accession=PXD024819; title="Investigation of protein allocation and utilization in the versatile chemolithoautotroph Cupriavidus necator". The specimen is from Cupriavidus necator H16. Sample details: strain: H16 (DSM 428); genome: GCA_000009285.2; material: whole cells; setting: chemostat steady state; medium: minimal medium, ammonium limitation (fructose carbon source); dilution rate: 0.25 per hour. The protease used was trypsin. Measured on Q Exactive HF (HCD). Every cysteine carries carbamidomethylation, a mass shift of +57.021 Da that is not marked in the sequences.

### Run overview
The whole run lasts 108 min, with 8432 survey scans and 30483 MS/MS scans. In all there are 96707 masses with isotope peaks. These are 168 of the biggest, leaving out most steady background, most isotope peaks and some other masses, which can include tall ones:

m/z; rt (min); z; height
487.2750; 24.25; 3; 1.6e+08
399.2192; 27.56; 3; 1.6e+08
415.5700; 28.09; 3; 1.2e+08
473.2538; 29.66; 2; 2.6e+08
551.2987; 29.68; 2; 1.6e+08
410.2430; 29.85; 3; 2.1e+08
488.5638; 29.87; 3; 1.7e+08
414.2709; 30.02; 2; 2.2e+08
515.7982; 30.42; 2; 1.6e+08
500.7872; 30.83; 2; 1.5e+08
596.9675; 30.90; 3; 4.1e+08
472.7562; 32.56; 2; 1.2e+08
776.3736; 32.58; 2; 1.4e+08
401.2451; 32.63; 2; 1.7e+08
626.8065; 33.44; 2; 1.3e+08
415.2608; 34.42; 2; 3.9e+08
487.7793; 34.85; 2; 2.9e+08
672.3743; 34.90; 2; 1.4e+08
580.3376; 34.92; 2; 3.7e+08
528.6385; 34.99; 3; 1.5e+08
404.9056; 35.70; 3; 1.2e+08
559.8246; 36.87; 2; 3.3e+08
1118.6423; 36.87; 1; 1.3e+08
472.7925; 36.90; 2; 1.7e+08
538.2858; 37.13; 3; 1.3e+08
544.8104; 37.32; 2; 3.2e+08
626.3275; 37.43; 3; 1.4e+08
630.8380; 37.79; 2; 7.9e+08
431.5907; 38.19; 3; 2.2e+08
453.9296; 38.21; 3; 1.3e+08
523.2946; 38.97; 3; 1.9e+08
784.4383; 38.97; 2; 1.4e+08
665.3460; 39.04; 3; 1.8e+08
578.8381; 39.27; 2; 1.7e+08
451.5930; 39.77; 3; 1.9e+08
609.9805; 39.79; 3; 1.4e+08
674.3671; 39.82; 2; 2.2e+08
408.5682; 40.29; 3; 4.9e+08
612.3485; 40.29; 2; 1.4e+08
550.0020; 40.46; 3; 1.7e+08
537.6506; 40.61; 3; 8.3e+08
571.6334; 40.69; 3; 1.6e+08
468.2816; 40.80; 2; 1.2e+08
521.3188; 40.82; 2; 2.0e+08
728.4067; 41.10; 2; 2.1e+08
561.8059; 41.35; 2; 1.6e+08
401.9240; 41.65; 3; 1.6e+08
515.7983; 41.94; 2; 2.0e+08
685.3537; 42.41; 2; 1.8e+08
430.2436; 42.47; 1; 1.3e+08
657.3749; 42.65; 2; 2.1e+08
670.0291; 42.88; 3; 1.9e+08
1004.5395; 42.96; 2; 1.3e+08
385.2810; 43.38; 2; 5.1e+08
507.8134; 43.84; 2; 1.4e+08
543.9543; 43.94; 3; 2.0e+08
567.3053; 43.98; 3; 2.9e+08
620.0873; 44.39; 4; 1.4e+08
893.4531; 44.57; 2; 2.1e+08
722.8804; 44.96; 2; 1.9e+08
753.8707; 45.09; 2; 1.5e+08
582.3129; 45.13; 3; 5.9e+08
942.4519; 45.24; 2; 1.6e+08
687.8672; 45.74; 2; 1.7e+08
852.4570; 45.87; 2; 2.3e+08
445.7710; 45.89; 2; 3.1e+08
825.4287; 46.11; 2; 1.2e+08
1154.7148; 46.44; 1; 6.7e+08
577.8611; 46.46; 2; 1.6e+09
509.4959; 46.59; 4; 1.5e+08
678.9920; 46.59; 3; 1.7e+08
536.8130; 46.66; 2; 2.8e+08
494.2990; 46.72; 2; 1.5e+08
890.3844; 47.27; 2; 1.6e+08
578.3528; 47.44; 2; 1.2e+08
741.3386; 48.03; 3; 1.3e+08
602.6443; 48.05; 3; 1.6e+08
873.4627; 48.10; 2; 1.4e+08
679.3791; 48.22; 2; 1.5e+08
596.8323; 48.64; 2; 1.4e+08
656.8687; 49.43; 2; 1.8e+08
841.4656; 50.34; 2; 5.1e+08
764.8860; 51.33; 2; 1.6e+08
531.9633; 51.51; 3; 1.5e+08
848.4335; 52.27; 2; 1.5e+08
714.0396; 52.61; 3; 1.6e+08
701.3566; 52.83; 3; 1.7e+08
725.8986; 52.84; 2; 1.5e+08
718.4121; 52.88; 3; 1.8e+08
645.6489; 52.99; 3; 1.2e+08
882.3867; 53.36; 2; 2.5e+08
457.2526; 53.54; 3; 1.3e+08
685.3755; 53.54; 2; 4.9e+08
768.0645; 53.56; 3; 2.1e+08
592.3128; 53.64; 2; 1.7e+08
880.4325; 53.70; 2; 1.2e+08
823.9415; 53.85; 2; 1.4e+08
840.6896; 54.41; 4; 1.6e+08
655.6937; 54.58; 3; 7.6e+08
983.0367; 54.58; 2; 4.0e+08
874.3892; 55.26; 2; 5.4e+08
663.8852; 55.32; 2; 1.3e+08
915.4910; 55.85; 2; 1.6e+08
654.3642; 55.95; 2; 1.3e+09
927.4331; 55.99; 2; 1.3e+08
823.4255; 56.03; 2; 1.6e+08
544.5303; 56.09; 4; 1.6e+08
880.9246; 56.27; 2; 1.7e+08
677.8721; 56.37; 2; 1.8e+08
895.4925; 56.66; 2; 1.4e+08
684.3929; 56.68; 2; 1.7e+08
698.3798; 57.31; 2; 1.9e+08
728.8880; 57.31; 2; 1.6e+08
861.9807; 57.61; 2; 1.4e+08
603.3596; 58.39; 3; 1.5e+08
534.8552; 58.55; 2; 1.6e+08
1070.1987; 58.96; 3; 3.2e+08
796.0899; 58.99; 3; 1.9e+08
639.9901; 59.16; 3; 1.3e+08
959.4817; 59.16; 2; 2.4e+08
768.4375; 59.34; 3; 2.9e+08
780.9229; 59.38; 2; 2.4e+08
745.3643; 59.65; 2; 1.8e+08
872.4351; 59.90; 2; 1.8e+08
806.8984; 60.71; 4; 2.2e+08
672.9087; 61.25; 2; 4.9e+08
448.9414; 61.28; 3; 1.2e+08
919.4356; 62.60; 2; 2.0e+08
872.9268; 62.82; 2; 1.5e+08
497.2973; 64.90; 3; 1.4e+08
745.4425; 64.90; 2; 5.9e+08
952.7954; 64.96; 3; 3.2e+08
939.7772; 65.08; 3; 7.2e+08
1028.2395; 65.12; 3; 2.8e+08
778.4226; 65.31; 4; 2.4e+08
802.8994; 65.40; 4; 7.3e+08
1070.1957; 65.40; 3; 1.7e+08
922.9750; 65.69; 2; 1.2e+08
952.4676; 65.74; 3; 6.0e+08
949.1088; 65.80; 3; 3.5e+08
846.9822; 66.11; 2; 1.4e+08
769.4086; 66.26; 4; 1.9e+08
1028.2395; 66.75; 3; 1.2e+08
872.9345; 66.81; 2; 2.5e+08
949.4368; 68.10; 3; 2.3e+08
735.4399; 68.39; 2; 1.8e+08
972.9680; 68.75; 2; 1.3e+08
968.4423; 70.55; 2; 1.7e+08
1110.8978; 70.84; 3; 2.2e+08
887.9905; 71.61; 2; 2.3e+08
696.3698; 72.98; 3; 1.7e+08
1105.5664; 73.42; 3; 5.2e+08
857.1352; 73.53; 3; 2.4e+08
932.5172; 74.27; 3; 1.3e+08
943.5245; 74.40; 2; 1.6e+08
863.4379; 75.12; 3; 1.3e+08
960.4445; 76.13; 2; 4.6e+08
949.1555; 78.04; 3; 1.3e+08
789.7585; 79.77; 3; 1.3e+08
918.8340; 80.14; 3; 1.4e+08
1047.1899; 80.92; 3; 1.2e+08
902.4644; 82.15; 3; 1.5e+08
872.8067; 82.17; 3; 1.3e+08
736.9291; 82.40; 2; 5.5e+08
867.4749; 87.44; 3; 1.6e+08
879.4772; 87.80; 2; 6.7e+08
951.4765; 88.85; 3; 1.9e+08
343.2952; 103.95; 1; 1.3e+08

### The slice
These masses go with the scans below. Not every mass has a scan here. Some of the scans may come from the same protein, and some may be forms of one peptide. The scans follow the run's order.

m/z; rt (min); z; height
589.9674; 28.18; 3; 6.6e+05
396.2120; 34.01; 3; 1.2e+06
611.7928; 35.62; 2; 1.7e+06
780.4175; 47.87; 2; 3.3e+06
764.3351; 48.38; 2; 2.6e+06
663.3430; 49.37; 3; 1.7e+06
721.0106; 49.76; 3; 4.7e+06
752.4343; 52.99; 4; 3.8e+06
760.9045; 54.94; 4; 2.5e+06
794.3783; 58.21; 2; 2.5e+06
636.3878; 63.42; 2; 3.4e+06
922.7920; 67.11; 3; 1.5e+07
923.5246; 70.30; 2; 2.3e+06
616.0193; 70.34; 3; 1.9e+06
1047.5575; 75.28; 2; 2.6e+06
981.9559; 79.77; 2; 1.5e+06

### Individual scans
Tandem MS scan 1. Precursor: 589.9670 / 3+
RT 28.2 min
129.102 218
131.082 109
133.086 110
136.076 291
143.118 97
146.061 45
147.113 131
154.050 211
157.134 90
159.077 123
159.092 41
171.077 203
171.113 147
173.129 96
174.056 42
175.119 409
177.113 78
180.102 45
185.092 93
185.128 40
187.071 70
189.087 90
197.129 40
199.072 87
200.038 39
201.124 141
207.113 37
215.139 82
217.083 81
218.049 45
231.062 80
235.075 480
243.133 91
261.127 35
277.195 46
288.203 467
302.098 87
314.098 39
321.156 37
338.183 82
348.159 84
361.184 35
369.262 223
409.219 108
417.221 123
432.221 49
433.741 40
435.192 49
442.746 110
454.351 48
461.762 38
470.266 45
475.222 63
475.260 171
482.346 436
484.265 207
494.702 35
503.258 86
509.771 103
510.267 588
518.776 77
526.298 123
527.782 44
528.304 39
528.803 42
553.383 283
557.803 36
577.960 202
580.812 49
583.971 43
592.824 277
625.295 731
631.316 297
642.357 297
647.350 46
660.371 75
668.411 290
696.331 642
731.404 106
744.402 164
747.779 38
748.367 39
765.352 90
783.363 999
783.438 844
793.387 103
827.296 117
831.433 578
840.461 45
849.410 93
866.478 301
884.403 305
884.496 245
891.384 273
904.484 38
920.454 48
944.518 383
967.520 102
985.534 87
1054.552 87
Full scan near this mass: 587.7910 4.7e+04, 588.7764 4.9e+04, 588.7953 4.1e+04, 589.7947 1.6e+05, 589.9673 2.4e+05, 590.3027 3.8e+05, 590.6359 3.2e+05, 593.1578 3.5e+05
Sequences that fit:
1. RVIIADDTTSADTAYR	99%
Protein: Class I SAM-dependent methyltransferase (hemK1, Q0K7E3)
Peaks accounted for:
y1	175.119
y2	338.183
y3	409.219
y4	510.267
y5	625.295
y6	696.331
y7	783.363
b3	369.262
b4	482.346
b5	553.383
b5^2+	277.195
b6	668.411
b7	783.438
b8^2+	442.746
b9	985.534
y2-NH3	321.156
y7-H2O	765.352
b8-H2O	866.478
b8-H2O^2+	433.741
b9-H2O	967.520
b9-H2O^2+	484.265
b10-H2O	1054.552
b10-H2O^2+	527.782
a4	454.351
int. SA-CO	131.082
int. IA-CO	157.134
int. SA	159.077
int. TS-H2O	171.077
int. IA	185.128
int. AD	187.071
int. TS	189.087
int. DT-H2O	199.072
int. DT	217.083
int. DD	231.062
int. ADD	302.098
imm Y	136.076

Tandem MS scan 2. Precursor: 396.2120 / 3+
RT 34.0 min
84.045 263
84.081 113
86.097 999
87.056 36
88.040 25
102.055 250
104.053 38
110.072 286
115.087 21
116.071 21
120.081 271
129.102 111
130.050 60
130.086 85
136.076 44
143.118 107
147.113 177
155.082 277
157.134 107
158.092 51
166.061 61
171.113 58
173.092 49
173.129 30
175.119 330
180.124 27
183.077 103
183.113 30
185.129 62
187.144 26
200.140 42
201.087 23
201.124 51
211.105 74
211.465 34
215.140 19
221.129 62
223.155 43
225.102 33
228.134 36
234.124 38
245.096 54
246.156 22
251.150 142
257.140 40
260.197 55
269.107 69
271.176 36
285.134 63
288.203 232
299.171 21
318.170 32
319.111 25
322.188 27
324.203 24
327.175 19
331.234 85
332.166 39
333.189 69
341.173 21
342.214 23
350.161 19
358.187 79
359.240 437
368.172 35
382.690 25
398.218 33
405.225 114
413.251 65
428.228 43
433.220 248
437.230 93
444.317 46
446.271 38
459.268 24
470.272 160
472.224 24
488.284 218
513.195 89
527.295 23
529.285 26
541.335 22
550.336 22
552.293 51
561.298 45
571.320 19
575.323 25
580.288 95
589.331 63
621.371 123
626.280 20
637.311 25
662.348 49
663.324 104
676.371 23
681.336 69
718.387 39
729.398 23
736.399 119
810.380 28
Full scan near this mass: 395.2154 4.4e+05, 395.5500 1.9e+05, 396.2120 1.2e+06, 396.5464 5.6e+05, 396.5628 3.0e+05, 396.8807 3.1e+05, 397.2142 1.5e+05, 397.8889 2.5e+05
Sequences that fit:
1. EALHFTEALR	99%
Protein: Uncharacterized protein (H16_B0218, Q0K4Q5)
Peaks accounted for:
y1	175.119
y2	288.203
y3	359.240
y3^2+	180.124
y4	488.284
y5	589.331
y6	736.399
y7^2+	437.230
b2	201.087
y1-NH3	158.092
y2-NH3	271.176
y3-NH3	342.214
y4-H2O	470.272
y5-H2O	571.320
y6-H2O	718.387
y7-H2O^2+	428.228
b2-H2O	183.077
b4-H2O	433.220
b5-H2O	580.288
b6-H2O	681.336
b6-H2O^2+	341.173
b7-H2O	810.380
a1	102.055
a2	173.092
int. AL-CO	157.134
int. AL	185.129
int. LH-CO	223.155
int. LH	251.150
int. HF-CO	257.140
int. HF	285.134
int. ALH	322.188
int. LHF	398.218
imm E-H2O	84.045
imm L/I	86.097
imm H	110.072
imm F	120.081
Likely co-fragmented peptide: MHPM[Oxidation]LNIAIK, charge 3, m/z 395.22; its peaks: y1 147.113, y2 260.197, b2 269.107, y3 331.234, y4 444.317, b4 513.195, b5 626.280

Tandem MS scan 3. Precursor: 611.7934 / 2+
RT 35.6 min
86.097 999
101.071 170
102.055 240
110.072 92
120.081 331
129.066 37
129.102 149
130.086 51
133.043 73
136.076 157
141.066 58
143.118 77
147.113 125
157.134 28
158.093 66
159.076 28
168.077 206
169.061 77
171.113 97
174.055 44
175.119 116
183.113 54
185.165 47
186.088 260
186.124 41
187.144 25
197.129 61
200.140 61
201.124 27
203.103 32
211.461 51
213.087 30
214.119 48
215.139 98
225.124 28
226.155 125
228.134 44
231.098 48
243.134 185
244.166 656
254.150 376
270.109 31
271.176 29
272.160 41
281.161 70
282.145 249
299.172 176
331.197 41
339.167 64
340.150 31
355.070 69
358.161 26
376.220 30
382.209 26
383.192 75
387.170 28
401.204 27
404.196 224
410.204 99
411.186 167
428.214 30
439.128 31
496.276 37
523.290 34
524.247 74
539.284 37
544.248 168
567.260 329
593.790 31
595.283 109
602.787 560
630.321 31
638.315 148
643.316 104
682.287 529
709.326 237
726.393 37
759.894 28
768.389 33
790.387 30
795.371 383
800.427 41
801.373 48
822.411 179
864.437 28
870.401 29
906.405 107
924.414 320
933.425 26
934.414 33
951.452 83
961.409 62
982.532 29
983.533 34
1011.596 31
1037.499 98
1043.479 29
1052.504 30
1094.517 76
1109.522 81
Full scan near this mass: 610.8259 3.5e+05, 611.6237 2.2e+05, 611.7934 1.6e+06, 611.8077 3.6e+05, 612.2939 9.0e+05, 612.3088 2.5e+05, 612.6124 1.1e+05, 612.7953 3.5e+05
Sequences that fit:
1. QGIEIDYCPK	99%
Protein: Transcription factor zinc-finger domain-containing protein (H16_B1492, Q0K144)
Peaks accounted for:
y1	147.113
y2	244.166
y3	404.196
y4	567.260
y5	682.287
y6	795.371
y7	924.414
y8	1037.499
y9	1094.517
b2	186.088
b3	299.172
b4	428.214
y1-H2O	129.102
y1-NH3	130.086
y2-H2O	226.155
y3-NH3	387.170
y7-H2O	906.405
b2-H2O	168.077
b2-NH3	169.061
b3-H2O	281.161
b3-NH3	282.145
b4-H2O	410.204
b4-NH3	411.186
b5-H2O	523.290
b6-H2O	638.315
b7-H2O	801.373
b8-H2O	961.409
a1	101.071
a2	158.093
a3	271.176
parent-H2O^2+	602.787
int. GI-CO	143.118
int. GI	171.113
int. IE-CO	215.139
int. IE-H2O	225.124
int. IE	243.134
int. EID-H2O	340.150
int. EID	358.161
int. DYC	439.128
imm L/I	86.097
imm E	102.055
imm C(cam)	133.043
imm Y	136.076

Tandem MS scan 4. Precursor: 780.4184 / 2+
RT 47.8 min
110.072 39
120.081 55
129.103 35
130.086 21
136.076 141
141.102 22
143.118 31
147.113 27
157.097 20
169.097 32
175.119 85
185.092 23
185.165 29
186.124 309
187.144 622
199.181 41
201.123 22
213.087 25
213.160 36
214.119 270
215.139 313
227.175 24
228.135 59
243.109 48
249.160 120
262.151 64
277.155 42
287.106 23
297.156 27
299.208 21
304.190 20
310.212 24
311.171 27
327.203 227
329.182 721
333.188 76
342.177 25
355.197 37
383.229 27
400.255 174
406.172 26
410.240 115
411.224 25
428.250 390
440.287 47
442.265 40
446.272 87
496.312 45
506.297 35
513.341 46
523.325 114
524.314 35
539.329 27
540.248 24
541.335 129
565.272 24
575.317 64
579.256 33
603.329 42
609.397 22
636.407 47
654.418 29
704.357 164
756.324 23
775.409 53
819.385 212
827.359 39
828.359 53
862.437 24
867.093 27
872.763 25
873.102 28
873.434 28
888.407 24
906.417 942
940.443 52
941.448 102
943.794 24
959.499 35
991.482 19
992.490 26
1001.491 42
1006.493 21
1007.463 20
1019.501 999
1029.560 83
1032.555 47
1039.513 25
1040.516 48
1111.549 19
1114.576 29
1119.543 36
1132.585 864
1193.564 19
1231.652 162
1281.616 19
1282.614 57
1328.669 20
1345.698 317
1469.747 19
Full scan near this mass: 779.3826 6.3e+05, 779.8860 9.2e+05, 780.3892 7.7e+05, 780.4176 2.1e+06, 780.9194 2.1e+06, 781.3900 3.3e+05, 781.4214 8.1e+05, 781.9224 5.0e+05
Sequences that fit:
1. TINVLLSDEELASR	99%
Protein: Dihydroxy-acid dehydratase (ilvD, Q0K4J3)
Peaks accounted for:
y1	175.119
y2	262.151
y3	333.188
y4	446.272
y5	575.317
y6	704.357
y7	819.385
y8	906.417
y9	1019.501
y10	1132.585
y11	1231.652
y12	1345.698
b2	215.139
b3	329.182
b4	428.250
b5	541.335
b6	654.418
y8-H2O	888.407
y9-H2O	1001.491
y12-NH3	1328.669
b3-H2O	311.171
b4-H2O	410.240
b4-NH3	411.224
b5-H2O	523.325
b5-NH3	524.314
b6-H2O	636.407
a2	187.144
a4	400.255
a5	513.341
int. VL-CO	185.165
int. NV-CO	186.124
int. LL-CO	199.181
int. LS	201.123
int. VL	213.160
int. NV	214.119
int. LL	227.175
int. IN	228.135
int. INV	327.203
int. INVL	440.287

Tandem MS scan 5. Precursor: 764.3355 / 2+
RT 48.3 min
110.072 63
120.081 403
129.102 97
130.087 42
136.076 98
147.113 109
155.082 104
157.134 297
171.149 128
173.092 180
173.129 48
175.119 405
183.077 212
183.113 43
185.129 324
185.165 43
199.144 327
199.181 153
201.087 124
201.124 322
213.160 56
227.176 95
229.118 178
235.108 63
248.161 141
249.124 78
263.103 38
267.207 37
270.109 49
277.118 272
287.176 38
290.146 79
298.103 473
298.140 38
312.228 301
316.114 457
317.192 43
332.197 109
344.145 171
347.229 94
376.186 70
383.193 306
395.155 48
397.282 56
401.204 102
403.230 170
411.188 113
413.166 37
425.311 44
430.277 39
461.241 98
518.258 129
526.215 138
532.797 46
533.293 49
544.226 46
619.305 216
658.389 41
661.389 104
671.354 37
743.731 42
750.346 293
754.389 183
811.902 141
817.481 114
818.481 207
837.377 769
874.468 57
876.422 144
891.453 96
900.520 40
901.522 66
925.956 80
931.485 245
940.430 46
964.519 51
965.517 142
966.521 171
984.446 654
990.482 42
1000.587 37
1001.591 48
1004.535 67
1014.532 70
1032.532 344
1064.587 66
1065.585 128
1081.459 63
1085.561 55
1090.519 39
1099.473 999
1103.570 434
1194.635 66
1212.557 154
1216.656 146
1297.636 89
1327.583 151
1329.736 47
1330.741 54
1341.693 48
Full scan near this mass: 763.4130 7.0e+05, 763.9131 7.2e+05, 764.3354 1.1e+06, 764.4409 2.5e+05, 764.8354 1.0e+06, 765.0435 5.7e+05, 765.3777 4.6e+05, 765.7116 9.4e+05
Sequences that fit:
1. EADIDFSMTDIDR	99%
Protein: Dihydroxy-acid dehydratase (ilvD, Q0K4J3)
Peaks accounted for:
y1	175.119
y2	290.146
y3	403.230
y4	518.258
y5	619.305
y6	750.346
y7	837.377
y8	984.446
y9	1099.473
y10	1212.557
y11	1327.583
b2	201.087
b3	316.114
b5	544.226
y9-H2O	1081.459
b2-H2O	183.077
b3-H2O	298.103
b4-H2O	411.188
b5-H2O	526.215
a2	173.092
int. DI-CO	201.124
int. DI	229.118
int. FS	235.108
int. DF	263.103
int. DID	344.145
int. IDF	376.186
imm F	120.081

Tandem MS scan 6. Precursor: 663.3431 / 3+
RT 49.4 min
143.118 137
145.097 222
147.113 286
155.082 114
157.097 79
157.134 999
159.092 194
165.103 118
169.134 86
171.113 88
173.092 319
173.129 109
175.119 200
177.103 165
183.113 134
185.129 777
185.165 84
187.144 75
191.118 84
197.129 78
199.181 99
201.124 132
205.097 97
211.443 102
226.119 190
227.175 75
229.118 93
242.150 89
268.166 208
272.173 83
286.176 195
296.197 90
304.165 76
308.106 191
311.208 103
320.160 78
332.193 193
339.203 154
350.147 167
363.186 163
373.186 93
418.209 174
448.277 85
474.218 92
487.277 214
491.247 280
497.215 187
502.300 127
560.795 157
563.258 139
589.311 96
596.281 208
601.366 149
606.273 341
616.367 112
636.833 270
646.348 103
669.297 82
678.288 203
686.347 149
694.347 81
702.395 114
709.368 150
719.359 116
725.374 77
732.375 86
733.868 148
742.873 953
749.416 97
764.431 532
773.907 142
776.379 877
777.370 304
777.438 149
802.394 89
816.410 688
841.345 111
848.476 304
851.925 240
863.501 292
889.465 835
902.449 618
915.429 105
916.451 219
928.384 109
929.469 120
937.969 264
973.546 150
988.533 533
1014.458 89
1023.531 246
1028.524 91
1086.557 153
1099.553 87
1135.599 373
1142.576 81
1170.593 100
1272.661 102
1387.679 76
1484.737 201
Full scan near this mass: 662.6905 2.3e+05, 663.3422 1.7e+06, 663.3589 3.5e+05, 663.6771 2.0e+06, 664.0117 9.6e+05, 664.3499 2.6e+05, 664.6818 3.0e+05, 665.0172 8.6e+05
Sequences that fit:
1. LATAFPDHFVIGIDQSEK	99%
Protein: tRNA (guanine(46)-N(7))-methyltransferase (H16_A2641, Q0K8E8)
Peaks accounted for:
y1	147.113
y3	363.186
y4	491.247
y5	606.273
y6	719.359
y7	776.379
y8	889.465
y9	988.533
y10	1135.599
y11	1272.661
y11^2+	636.833
y12	1387.679
y12^2+	694.347
y13	1484.737
y13^2+	742.873
y14^2+	816.410
y15^2+	851.925
y16^2+	902.449
y17^2+	937.969
b2	185.129
b3	286.176
b10	1099.553
y3-H2O^2+	173.092
y4-NH3	474.218
y13-H2O^2+	733.868
b3-H2O	268.166
b4-H2O	339.203
b8-H2O^2+	418.209
a2	157.134
int. IG-CO	143.118
int. IG	171.113
int. ID-CO	201.124
int. ID	229.118
int. TAF	320.160
int. PDH	350.147
int. FPDH	497.215
int. PDHFV	596.281
int. PDHFVI	709.368

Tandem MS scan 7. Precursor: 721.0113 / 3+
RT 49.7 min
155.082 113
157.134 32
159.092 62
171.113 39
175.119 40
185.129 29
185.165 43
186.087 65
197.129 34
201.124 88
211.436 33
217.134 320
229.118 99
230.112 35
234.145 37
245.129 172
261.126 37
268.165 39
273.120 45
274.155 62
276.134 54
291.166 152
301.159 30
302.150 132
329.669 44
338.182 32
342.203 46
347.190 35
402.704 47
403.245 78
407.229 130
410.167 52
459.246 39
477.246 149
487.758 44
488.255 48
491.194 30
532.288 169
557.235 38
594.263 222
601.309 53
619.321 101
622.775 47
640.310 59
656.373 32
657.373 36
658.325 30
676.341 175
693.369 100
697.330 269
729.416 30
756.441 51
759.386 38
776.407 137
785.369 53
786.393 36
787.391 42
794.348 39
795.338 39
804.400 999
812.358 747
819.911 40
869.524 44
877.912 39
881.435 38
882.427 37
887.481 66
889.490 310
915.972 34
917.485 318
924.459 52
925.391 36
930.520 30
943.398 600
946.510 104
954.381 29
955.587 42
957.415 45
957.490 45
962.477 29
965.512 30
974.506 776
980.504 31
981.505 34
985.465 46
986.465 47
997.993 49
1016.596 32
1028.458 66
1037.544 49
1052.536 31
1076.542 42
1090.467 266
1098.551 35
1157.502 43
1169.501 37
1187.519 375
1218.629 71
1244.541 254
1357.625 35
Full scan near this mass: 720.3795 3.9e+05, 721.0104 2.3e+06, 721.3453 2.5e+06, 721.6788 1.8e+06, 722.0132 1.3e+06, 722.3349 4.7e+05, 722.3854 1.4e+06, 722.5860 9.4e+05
Sequences that fit: unidentified

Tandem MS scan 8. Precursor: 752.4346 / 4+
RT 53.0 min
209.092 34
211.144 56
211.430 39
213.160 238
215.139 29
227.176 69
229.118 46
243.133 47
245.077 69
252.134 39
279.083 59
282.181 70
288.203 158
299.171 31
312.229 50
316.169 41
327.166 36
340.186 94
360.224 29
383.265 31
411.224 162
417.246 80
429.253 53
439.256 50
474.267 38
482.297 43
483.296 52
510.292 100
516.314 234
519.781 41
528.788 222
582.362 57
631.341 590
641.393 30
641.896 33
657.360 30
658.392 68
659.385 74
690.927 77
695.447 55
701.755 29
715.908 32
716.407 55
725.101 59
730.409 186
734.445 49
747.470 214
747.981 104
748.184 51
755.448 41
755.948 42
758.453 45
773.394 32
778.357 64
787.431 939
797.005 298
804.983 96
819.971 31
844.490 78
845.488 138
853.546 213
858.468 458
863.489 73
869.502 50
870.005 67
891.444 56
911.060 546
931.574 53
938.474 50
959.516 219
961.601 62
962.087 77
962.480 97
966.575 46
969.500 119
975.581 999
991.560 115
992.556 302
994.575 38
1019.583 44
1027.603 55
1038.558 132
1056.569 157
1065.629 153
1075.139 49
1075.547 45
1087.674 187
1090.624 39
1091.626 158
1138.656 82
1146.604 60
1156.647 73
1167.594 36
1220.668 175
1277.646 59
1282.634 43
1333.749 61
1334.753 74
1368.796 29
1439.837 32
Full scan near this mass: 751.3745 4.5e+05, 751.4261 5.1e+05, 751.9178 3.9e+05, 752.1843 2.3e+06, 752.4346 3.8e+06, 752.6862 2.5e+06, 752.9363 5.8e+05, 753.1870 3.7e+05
Sequences that fit:
1. VLVAQALVHRPPVIVLDEPTAGVDVELR as its M+1 isotope	99%
Protein: ABC transporter ATP-binding protein (H16_A3421, Q0K682)
Peaks accounted for:
y2	288.203
y3	417.246
y4	516.314
y5	631.341
y6	730.409
y7	787.431
y8	858.468
y9	959.516
y10	1056.569
y10^2+	528.788
b2	213.160
b3	312.229
b4	383.265
b6	582.362
b7	695.447
b9	931.574
b10	1087.674
b12^2+	641.393
b13^2+	690.927
b14^2+	747.470
b15^2+	797.005
b16^2+	853.546
b17^2+	911.060
b18^2+	975.581
b22^2+	1138.656
y10-H2O	1038.558
y10-H2O^2+	519.781
y11-H2O	1167.594
y12-H2O	1282.634
b18-H2O^2+	966.575
b20-H2O^2+	1065.629
int. EL-CO	215.139
int. LD	229.118
int. EL	243.133
int. DE	245.077
int. VAQ	299.171
int. PTAG	327.166
b12^2+ isotope	641.896

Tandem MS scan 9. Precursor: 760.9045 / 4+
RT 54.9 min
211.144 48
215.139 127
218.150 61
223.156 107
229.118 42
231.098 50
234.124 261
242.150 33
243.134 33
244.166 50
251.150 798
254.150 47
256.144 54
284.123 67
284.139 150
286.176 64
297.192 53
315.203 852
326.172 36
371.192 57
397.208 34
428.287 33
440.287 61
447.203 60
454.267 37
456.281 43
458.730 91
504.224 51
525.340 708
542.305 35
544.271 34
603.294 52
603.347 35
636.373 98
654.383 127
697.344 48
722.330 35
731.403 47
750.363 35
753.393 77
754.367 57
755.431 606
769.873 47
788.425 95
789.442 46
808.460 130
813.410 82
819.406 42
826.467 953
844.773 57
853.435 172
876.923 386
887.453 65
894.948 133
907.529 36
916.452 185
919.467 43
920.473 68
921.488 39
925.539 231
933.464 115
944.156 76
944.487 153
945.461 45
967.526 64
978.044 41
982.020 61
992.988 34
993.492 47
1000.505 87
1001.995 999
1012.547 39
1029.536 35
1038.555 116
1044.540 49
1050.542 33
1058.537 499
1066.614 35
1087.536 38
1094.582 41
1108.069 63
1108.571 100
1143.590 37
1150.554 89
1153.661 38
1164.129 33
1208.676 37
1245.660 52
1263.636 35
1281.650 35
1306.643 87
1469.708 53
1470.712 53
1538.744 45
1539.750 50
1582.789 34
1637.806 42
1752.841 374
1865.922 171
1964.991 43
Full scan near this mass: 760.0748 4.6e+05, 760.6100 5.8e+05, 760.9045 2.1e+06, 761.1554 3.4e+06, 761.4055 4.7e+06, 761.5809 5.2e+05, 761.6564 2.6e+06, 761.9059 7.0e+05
Sequences that fit:
1. IHPWYGVFSPVRGEYVDLVATEPLPAK	99%
Protein: Class I SAM-dependent methyltransferase (hemK1, Q0K7E3)
Peaks accounted for:
y2	218.150
y3	315.203
y4	428.287
y5	525.340
y6	654.383
y7	755.431
y8	826.467
y9	925.539
y20^2+	1094.582
b2	251.150
b5	697.344
b6	754.367
b7	853.435
b8	1000.505
b9	1087.536
b9^2+	544.271
b14^2+	813.410
b15^2+	894.948
b16^2+	944.487
b17^2+	1001.995
b18^2+	1058.537
b19^2+	1108.069
b20^2+	1143.590
y3-H2O	297.192
y6-H2O	636.373
y8-H2O	808.460
y9-H2O	907.529
y9-H2O^2+	454.267
y19-NH3^2+	1012.547
y22-NH3^2+	1164.129
y23-NH3^2+	1245.660
b17-H2O^2+	992.988
a2	223.156
int. PL	211.144
int. DL	229.118
int. TE	231.098
int. PW-CO	256.144
int. PW	284.139
int. PWY	447.203
int. PWYG	504.224
int. PWYGV	603.294
int. PWYGVF	750.363
b17-H2O^2+ isotope	993.492
b19^2+ isotope	1108.571

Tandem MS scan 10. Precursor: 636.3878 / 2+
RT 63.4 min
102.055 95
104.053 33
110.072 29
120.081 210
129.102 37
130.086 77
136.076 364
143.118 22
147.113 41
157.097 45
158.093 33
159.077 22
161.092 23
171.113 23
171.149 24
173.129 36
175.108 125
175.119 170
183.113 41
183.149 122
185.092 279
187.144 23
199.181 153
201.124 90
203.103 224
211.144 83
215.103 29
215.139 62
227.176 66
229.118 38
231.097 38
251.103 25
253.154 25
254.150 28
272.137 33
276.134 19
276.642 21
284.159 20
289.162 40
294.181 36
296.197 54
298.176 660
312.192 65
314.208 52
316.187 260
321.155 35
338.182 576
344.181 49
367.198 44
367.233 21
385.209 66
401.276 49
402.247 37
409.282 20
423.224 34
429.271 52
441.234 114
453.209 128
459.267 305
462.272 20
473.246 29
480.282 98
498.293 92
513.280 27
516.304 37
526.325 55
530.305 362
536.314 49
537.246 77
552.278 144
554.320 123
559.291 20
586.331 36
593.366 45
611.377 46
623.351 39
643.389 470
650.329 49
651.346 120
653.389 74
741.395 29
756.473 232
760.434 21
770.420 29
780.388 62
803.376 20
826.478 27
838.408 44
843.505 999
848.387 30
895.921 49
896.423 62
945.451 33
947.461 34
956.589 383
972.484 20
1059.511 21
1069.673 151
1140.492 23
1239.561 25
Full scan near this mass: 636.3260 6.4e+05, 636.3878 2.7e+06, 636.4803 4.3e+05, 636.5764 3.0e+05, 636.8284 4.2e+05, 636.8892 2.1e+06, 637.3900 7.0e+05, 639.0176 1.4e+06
Sequences that fit:
1. TTLISILAGLNR	99%
Protein: ABC transporter ATP-binding protein (H16_A3421, Q0K682)
Peaks accounted for:
y1	175.119
y2	289.162
y3	402.247
y4	459.267
y5	530.305
y6	643.389
y7	756.473
y8	843.505
y9	956.589
y10	1069.673
b2	203.103
b3	316.187
b4	429.271
b5	516.304
y1-NH3	158.093
y2-NH3	272.137
y5-NH3	513.280
y8-NH3	826.478
b2-H2O	185.092
b3-H2O	298.176
b5-H2O	498.293
b6-H2O	611.377
a2	175.108
a4	401.276
int. GL-CO	143.118
int. GL	171.113
int. IS-CO	173.129
int. IS-H2O	183.113
int. TL-CO	187.144
int. LI-CO	199.181
int. IS	201.124
int. TL	215.139
int. LI	227.176
int. LIS-H2O	296.197
int. LIS	314.208

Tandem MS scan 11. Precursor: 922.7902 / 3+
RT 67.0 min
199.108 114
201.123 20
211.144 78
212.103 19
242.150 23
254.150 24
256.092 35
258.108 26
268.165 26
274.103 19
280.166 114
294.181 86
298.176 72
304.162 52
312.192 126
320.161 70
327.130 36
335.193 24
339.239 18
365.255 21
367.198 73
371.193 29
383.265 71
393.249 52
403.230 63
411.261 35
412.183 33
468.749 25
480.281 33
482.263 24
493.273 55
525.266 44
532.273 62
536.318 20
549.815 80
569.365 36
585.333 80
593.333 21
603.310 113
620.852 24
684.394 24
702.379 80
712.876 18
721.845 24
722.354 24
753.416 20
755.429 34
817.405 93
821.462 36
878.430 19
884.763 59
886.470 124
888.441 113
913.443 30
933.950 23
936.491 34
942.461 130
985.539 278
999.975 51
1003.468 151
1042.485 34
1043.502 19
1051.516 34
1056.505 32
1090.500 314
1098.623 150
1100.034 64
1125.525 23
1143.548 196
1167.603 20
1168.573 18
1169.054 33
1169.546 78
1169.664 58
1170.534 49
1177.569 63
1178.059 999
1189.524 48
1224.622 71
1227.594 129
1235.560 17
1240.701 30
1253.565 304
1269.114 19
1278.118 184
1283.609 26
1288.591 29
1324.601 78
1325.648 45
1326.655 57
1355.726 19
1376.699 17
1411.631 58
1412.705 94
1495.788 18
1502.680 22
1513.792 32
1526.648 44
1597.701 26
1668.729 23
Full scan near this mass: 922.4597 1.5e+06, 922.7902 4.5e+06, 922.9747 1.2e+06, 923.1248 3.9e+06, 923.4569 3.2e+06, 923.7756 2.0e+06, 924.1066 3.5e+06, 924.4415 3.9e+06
Sequences that fit:
1. KLDLVDAMVIAADSAYSDADVAEVER	99%
Protein: Dihydroxy-acid dehydratase (ilvD, Q0K4J3)
Peaks accounted for:
y2	304.162
y3	403.230
y4	532.273
y5	603.310
y6	702.379
y7	817.405
y8	888.441
y9	1003.468
y10	1090.500
y11	1253.565
y12	1324.601
y13	1411.631
y14	1526.648
y15	1597.701
y16	1668.729
b5	569.365
b6	684.394
b7	755.429
b8	886.470
b9	985.539
b9^2+	493.273
b10	1098.623
b10^2+	549.815
b11	1169.664
b11^2+	585.333
b12	1240.701
b12^2+	620.852
b13	1355.726
b15	1513.792
y11-H2O	1235.560
b14-H2O^2+	712.876
b15-H2O	1495.788
int. ADS-H2O	256.092
int. AAD	258.108
int. ADS	274.103
int. IAAD	371.193

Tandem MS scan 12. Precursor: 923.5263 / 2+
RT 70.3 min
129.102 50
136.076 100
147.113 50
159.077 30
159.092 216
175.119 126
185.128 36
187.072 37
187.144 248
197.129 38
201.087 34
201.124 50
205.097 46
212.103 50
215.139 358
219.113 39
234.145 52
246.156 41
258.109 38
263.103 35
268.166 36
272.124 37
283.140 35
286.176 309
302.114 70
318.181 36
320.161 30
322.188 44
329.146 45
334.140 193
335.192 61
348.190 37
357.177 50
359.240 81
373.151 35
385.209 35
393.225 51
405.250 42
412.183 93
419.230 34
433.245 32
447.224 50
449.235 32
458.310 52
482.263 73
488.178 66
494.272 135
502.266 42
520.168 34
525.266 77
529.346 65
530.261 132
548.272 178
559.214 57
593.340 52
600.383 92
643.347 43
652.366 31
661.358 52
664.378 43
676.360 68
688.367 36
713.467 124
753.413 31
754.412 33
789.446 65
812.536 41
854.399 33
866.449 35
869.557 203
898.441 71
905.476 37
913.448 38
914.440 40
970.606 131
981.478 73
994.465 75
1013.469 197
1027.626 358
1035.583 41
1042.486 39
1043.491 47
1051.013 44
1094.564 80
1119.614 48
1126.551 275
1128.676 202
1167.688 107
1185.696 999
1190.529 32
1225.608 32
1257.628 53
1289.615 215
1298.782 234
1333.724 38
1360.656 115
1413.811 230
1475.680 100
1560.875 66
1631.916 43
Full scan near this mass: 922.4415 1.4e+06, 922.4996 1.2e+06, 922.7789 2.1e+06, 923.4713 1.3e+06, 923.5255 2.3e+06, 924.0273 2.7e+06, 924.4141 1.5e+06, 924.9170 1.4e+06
Sequences that fit:
1. TLAFDIGTGTGVLAAVLAR	99%
Protein: Class I SAM-dependent methyltransferase (hemK1, Q0K7E3)
Peaks accounted for:
y1	175.119
y2	246.156
y3	359.240
y4	458.310
y5	529.346
y6	600.383
y7	713.467
y8	812.536
y9	869.557
y10	970.606
y11	1027.626
y12	1128.676
y13	1185.696
y14	1298.782
y15	1413.811
y16	1560.875
y17	1631.916
b2	215.139
b3	286.176
b4	433.245
b5	548.272
b6	661.358
y13-H2O	1167.688
b2-H2O	197.129
b3-H2O	268.166
b5-H2O	530.261
b6-H2O	643.347
a2	187.144
a4	405.250
int. GT	159.077
int. LA	185.128
int. AF	219.113
int. FD	263.103
int. AFD	334.140
int. LAFD	447.224
Likely co-fragmented peptide: NPAELPWGELGVDVVM[Oxidation]ECTGLFTSK, charge 3, m/z 922.44; its peaks: y1 147.113, b2 212.103, y2 234.145, b3 283.140, y3 335.192, b4 412.183, y4 482.263, b5 525.266, y6 652.366, y7 753.413, y8 913.448, b9 994.465, y9 1042.486

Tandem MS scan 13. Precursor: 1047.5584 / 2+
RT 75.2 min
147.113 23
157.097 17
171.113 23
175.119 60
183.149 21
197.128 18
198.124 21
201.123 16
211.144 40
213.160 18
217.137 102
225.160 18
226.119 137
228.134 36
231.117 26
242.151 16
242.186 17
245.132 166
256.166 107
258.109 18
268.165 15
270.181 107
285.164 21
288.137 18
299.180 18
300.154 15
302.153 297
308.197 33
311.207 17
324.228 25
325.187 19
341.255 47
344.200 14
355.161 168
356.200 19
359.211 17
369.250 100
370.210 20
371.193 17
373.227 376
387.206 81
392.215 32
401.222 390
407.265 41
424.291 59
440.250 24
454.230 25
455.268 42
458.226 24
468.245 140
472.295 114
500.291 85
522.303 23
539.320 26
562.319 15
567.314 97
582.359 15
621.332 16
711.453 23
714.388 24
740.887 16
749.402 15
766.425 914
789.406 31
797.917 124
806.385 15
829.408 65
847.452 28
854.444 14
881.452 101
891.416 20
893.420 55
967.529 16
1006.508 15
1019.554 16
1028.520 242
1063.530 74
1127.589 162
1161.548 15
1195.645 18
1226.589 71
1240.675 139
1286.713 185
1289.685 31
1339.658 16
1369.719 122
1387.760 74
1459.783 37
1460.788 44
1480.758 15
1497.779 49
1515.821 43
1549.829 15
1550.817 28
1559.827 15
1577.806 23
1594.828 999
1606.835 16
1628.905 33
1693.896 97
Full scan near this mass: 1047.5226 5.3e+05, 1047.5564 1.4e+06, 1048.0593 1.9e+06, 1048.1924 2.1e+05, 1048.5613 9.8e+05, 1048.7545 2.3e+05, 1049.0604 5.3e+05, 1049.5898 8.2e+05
Sequences that fit:
1. MLGVVPQELVFDPFFTVR	99%
Protein: ABC transporter ATP-binding protein (H16_A3421, Q0K682)
Peaks accounted for:
y1	175.119
y4	522.303
y6	766.425
y7	881.452
y8	1028.520
y9	1127.589
y10	1240.675
y11	1369.719
y12	1497.779
y13	1594.828
y13^2+	797.917
y14	1693.896
y14^2+	847.452
b2	245.132
b3	302.153
b4	401.222
b5	500.291
b8	854.444
b9	967.529
y12-NH3	1480.758
y13-NH3	1577.806
y13-NH3^2+	789.406
b11-H2O	1195.645
a2	217.137
a4	373.227
a5	472.295
int. GV	157.097
int. VP	197.128
int. PQ-CO	198.124
int. TV	201.123
int. LV	213.160
int. PQ	226.119
int. GVV	256.166
int. QE	258.109
int. LGV	270.181
int. VPQ	325.187
int. PQE	355.161
int. LGVV	369.250
int. QEL	371.193
int. VPQE	454.230
int. PQEL	468.245
int. PQELV	567.314
int. PQELVF	714.388
Likely co-fragmented peptide: AVEGTPFASLAEQMTGPLIYGISEDAVSSAK, charge 3, m/z 1047.19; its peaks: y1 147.113, b2 171.113, b3 300.154, y4 392.215, b5 458.226, y6 562.319, y8 806.385, y9 893.420, y10 1006.508, y11 1063.530, y12 1226.589, y16 1606.835

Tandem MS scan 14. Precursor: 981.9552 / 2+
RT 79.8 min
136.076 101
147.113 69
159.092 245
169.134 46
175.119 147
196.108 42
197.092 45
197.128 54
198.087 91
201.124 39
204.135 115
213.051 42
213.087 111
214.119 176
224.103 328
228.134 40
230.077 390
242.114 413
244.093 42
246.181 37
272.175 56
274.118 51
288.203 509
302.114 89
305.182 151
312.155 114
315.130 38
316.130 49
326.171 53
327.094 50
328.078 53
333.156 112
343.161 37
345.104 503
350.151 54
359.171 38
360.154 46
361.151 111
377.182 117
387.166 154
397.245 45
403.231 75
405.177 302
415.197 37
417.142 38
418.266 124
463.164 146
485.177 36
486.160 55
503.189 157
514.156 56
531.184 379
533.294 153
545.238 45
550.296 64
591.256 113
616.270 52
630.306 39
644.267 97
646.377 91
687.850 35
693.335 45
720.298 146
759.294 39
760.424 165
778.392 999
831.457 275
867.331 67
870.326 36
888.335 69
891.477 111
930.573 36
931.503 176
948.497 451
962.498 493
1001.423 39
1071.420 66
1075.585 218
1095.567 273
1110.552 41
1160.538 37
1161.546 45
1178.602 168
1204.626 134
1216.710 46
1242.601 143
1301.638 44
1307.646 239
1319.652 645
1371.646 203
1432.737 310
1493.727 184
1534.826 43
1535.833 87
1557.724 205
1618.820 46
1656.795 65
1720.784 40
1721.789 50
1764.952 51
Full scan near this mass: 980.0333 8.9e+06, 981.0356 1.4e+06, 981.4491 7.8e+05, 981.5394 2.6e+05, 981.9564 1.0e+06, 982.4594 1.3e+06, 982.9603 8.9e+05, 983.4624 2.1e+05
Sequences that fit:
1. NDDWIDEIMANLDLTGK	99%
Protein: ABC transporter ATP-binding protein (H16_A3421, Q0K682)
Peaks accounted for:
y1	147.113
y2	204.135
y3	305.182
y4	418.266
y5	533.294
y6	646.377
y7	760.424
y8	831.457
y9	962.498
y10	1075.585
y11	1204.626
y12	1319.652
y13	1432.737
y14	1618.820
b2	230.077
b3	345.104
b4	531.184
b5	644.267
b6	759.294
b7	888.335
b8	1001.423
y12-H2O	1301.638
b2-NH3	213.051
b3-H2O	327.094
b3-NH3	328.078
b4-NH3	514.156
b7-H2O	870.326
a4	503.189
a5	616.270
int. NLD	343.161
int. DWI	415.197
int. DDW	417.142
imm W	159.092

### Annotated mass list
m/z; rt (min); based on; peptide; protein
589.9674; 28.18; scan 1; RVIIADDTTSADTAYR; hemK1
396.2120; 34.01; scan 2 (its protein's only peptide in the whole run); EALHFTEALR; Uncharacterized protein (Q0K4Q5) (rests on one peptide)
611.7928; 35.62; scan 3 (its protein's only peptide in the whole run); QGIEIDYCPK; Transcription factor zinc-finger domain-containing protein (Q0K144) (rests on one peptide)
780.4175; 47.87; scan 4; TINVLLSDEELASR; ilvD
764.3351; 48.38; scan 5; EADIDFSMTDIDR; ilvD
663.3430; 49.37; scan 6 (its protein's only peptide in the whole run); LATAFPDHFVIGIDQSEK; tRNA (guanine(46)-N(7))-methyltransferase (Q0K8E8) (rests on one peptide)
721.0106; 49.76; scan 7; unknown; -
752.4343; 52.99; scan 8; VLVAQALVHRPPVIVLDEPTAGVDVELR as its M+1 isotope; ABC transporter ATP-binding protein (Q0K682)
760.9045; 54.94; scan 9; IHPWYGVFSPVRGEYVDLVATEPLPAK; hemK1
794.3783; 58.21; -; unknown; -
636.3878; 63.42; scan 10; TTLISILAGLNR; ABC transporter ATP-binding protein (Q0K682)
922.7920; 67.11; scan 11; KLDLVDAMVIAADSAYSDADVAEVER; ilvD
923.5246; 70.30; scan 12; TLAFDIGTGTGVLAAVLAR; hemK1
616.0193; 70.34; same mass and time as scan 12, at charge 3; TLAFDIGTGTGVLAAVLAR; hemK1
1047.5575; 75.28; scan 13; MLGVVPQELVFDPFFTVR; ABC transporter ATP-binding protein (Q0K682)
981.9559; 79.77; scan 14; NDDWIDEIMANLDLTGK; ABC transporter ATP-binding protein (Q0K682)

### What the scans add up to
- Scans 1, 9 and 12: 3 peptides of Class I SAM-dependent methyltransferase (hemK1, Q0K7E3). These scans cover residues 31-46 and 183-228 of its 387 residues.
- Scans 4, 5 and 11: 3 peptides of Dihydroxy-acid dehydratase (ilvD, Q0K4J3). These scans cover residues 167-192, 296-308 and 560-573 of its 619 residues.
- Scans 8, 10, 13 and 14: 4 peptides of ABC transporter ATP-binding protein (H16_A3421, Q0K682). These scans cover residues 43-54, 77-94, 109-125 and 141-168 of its 316 residues.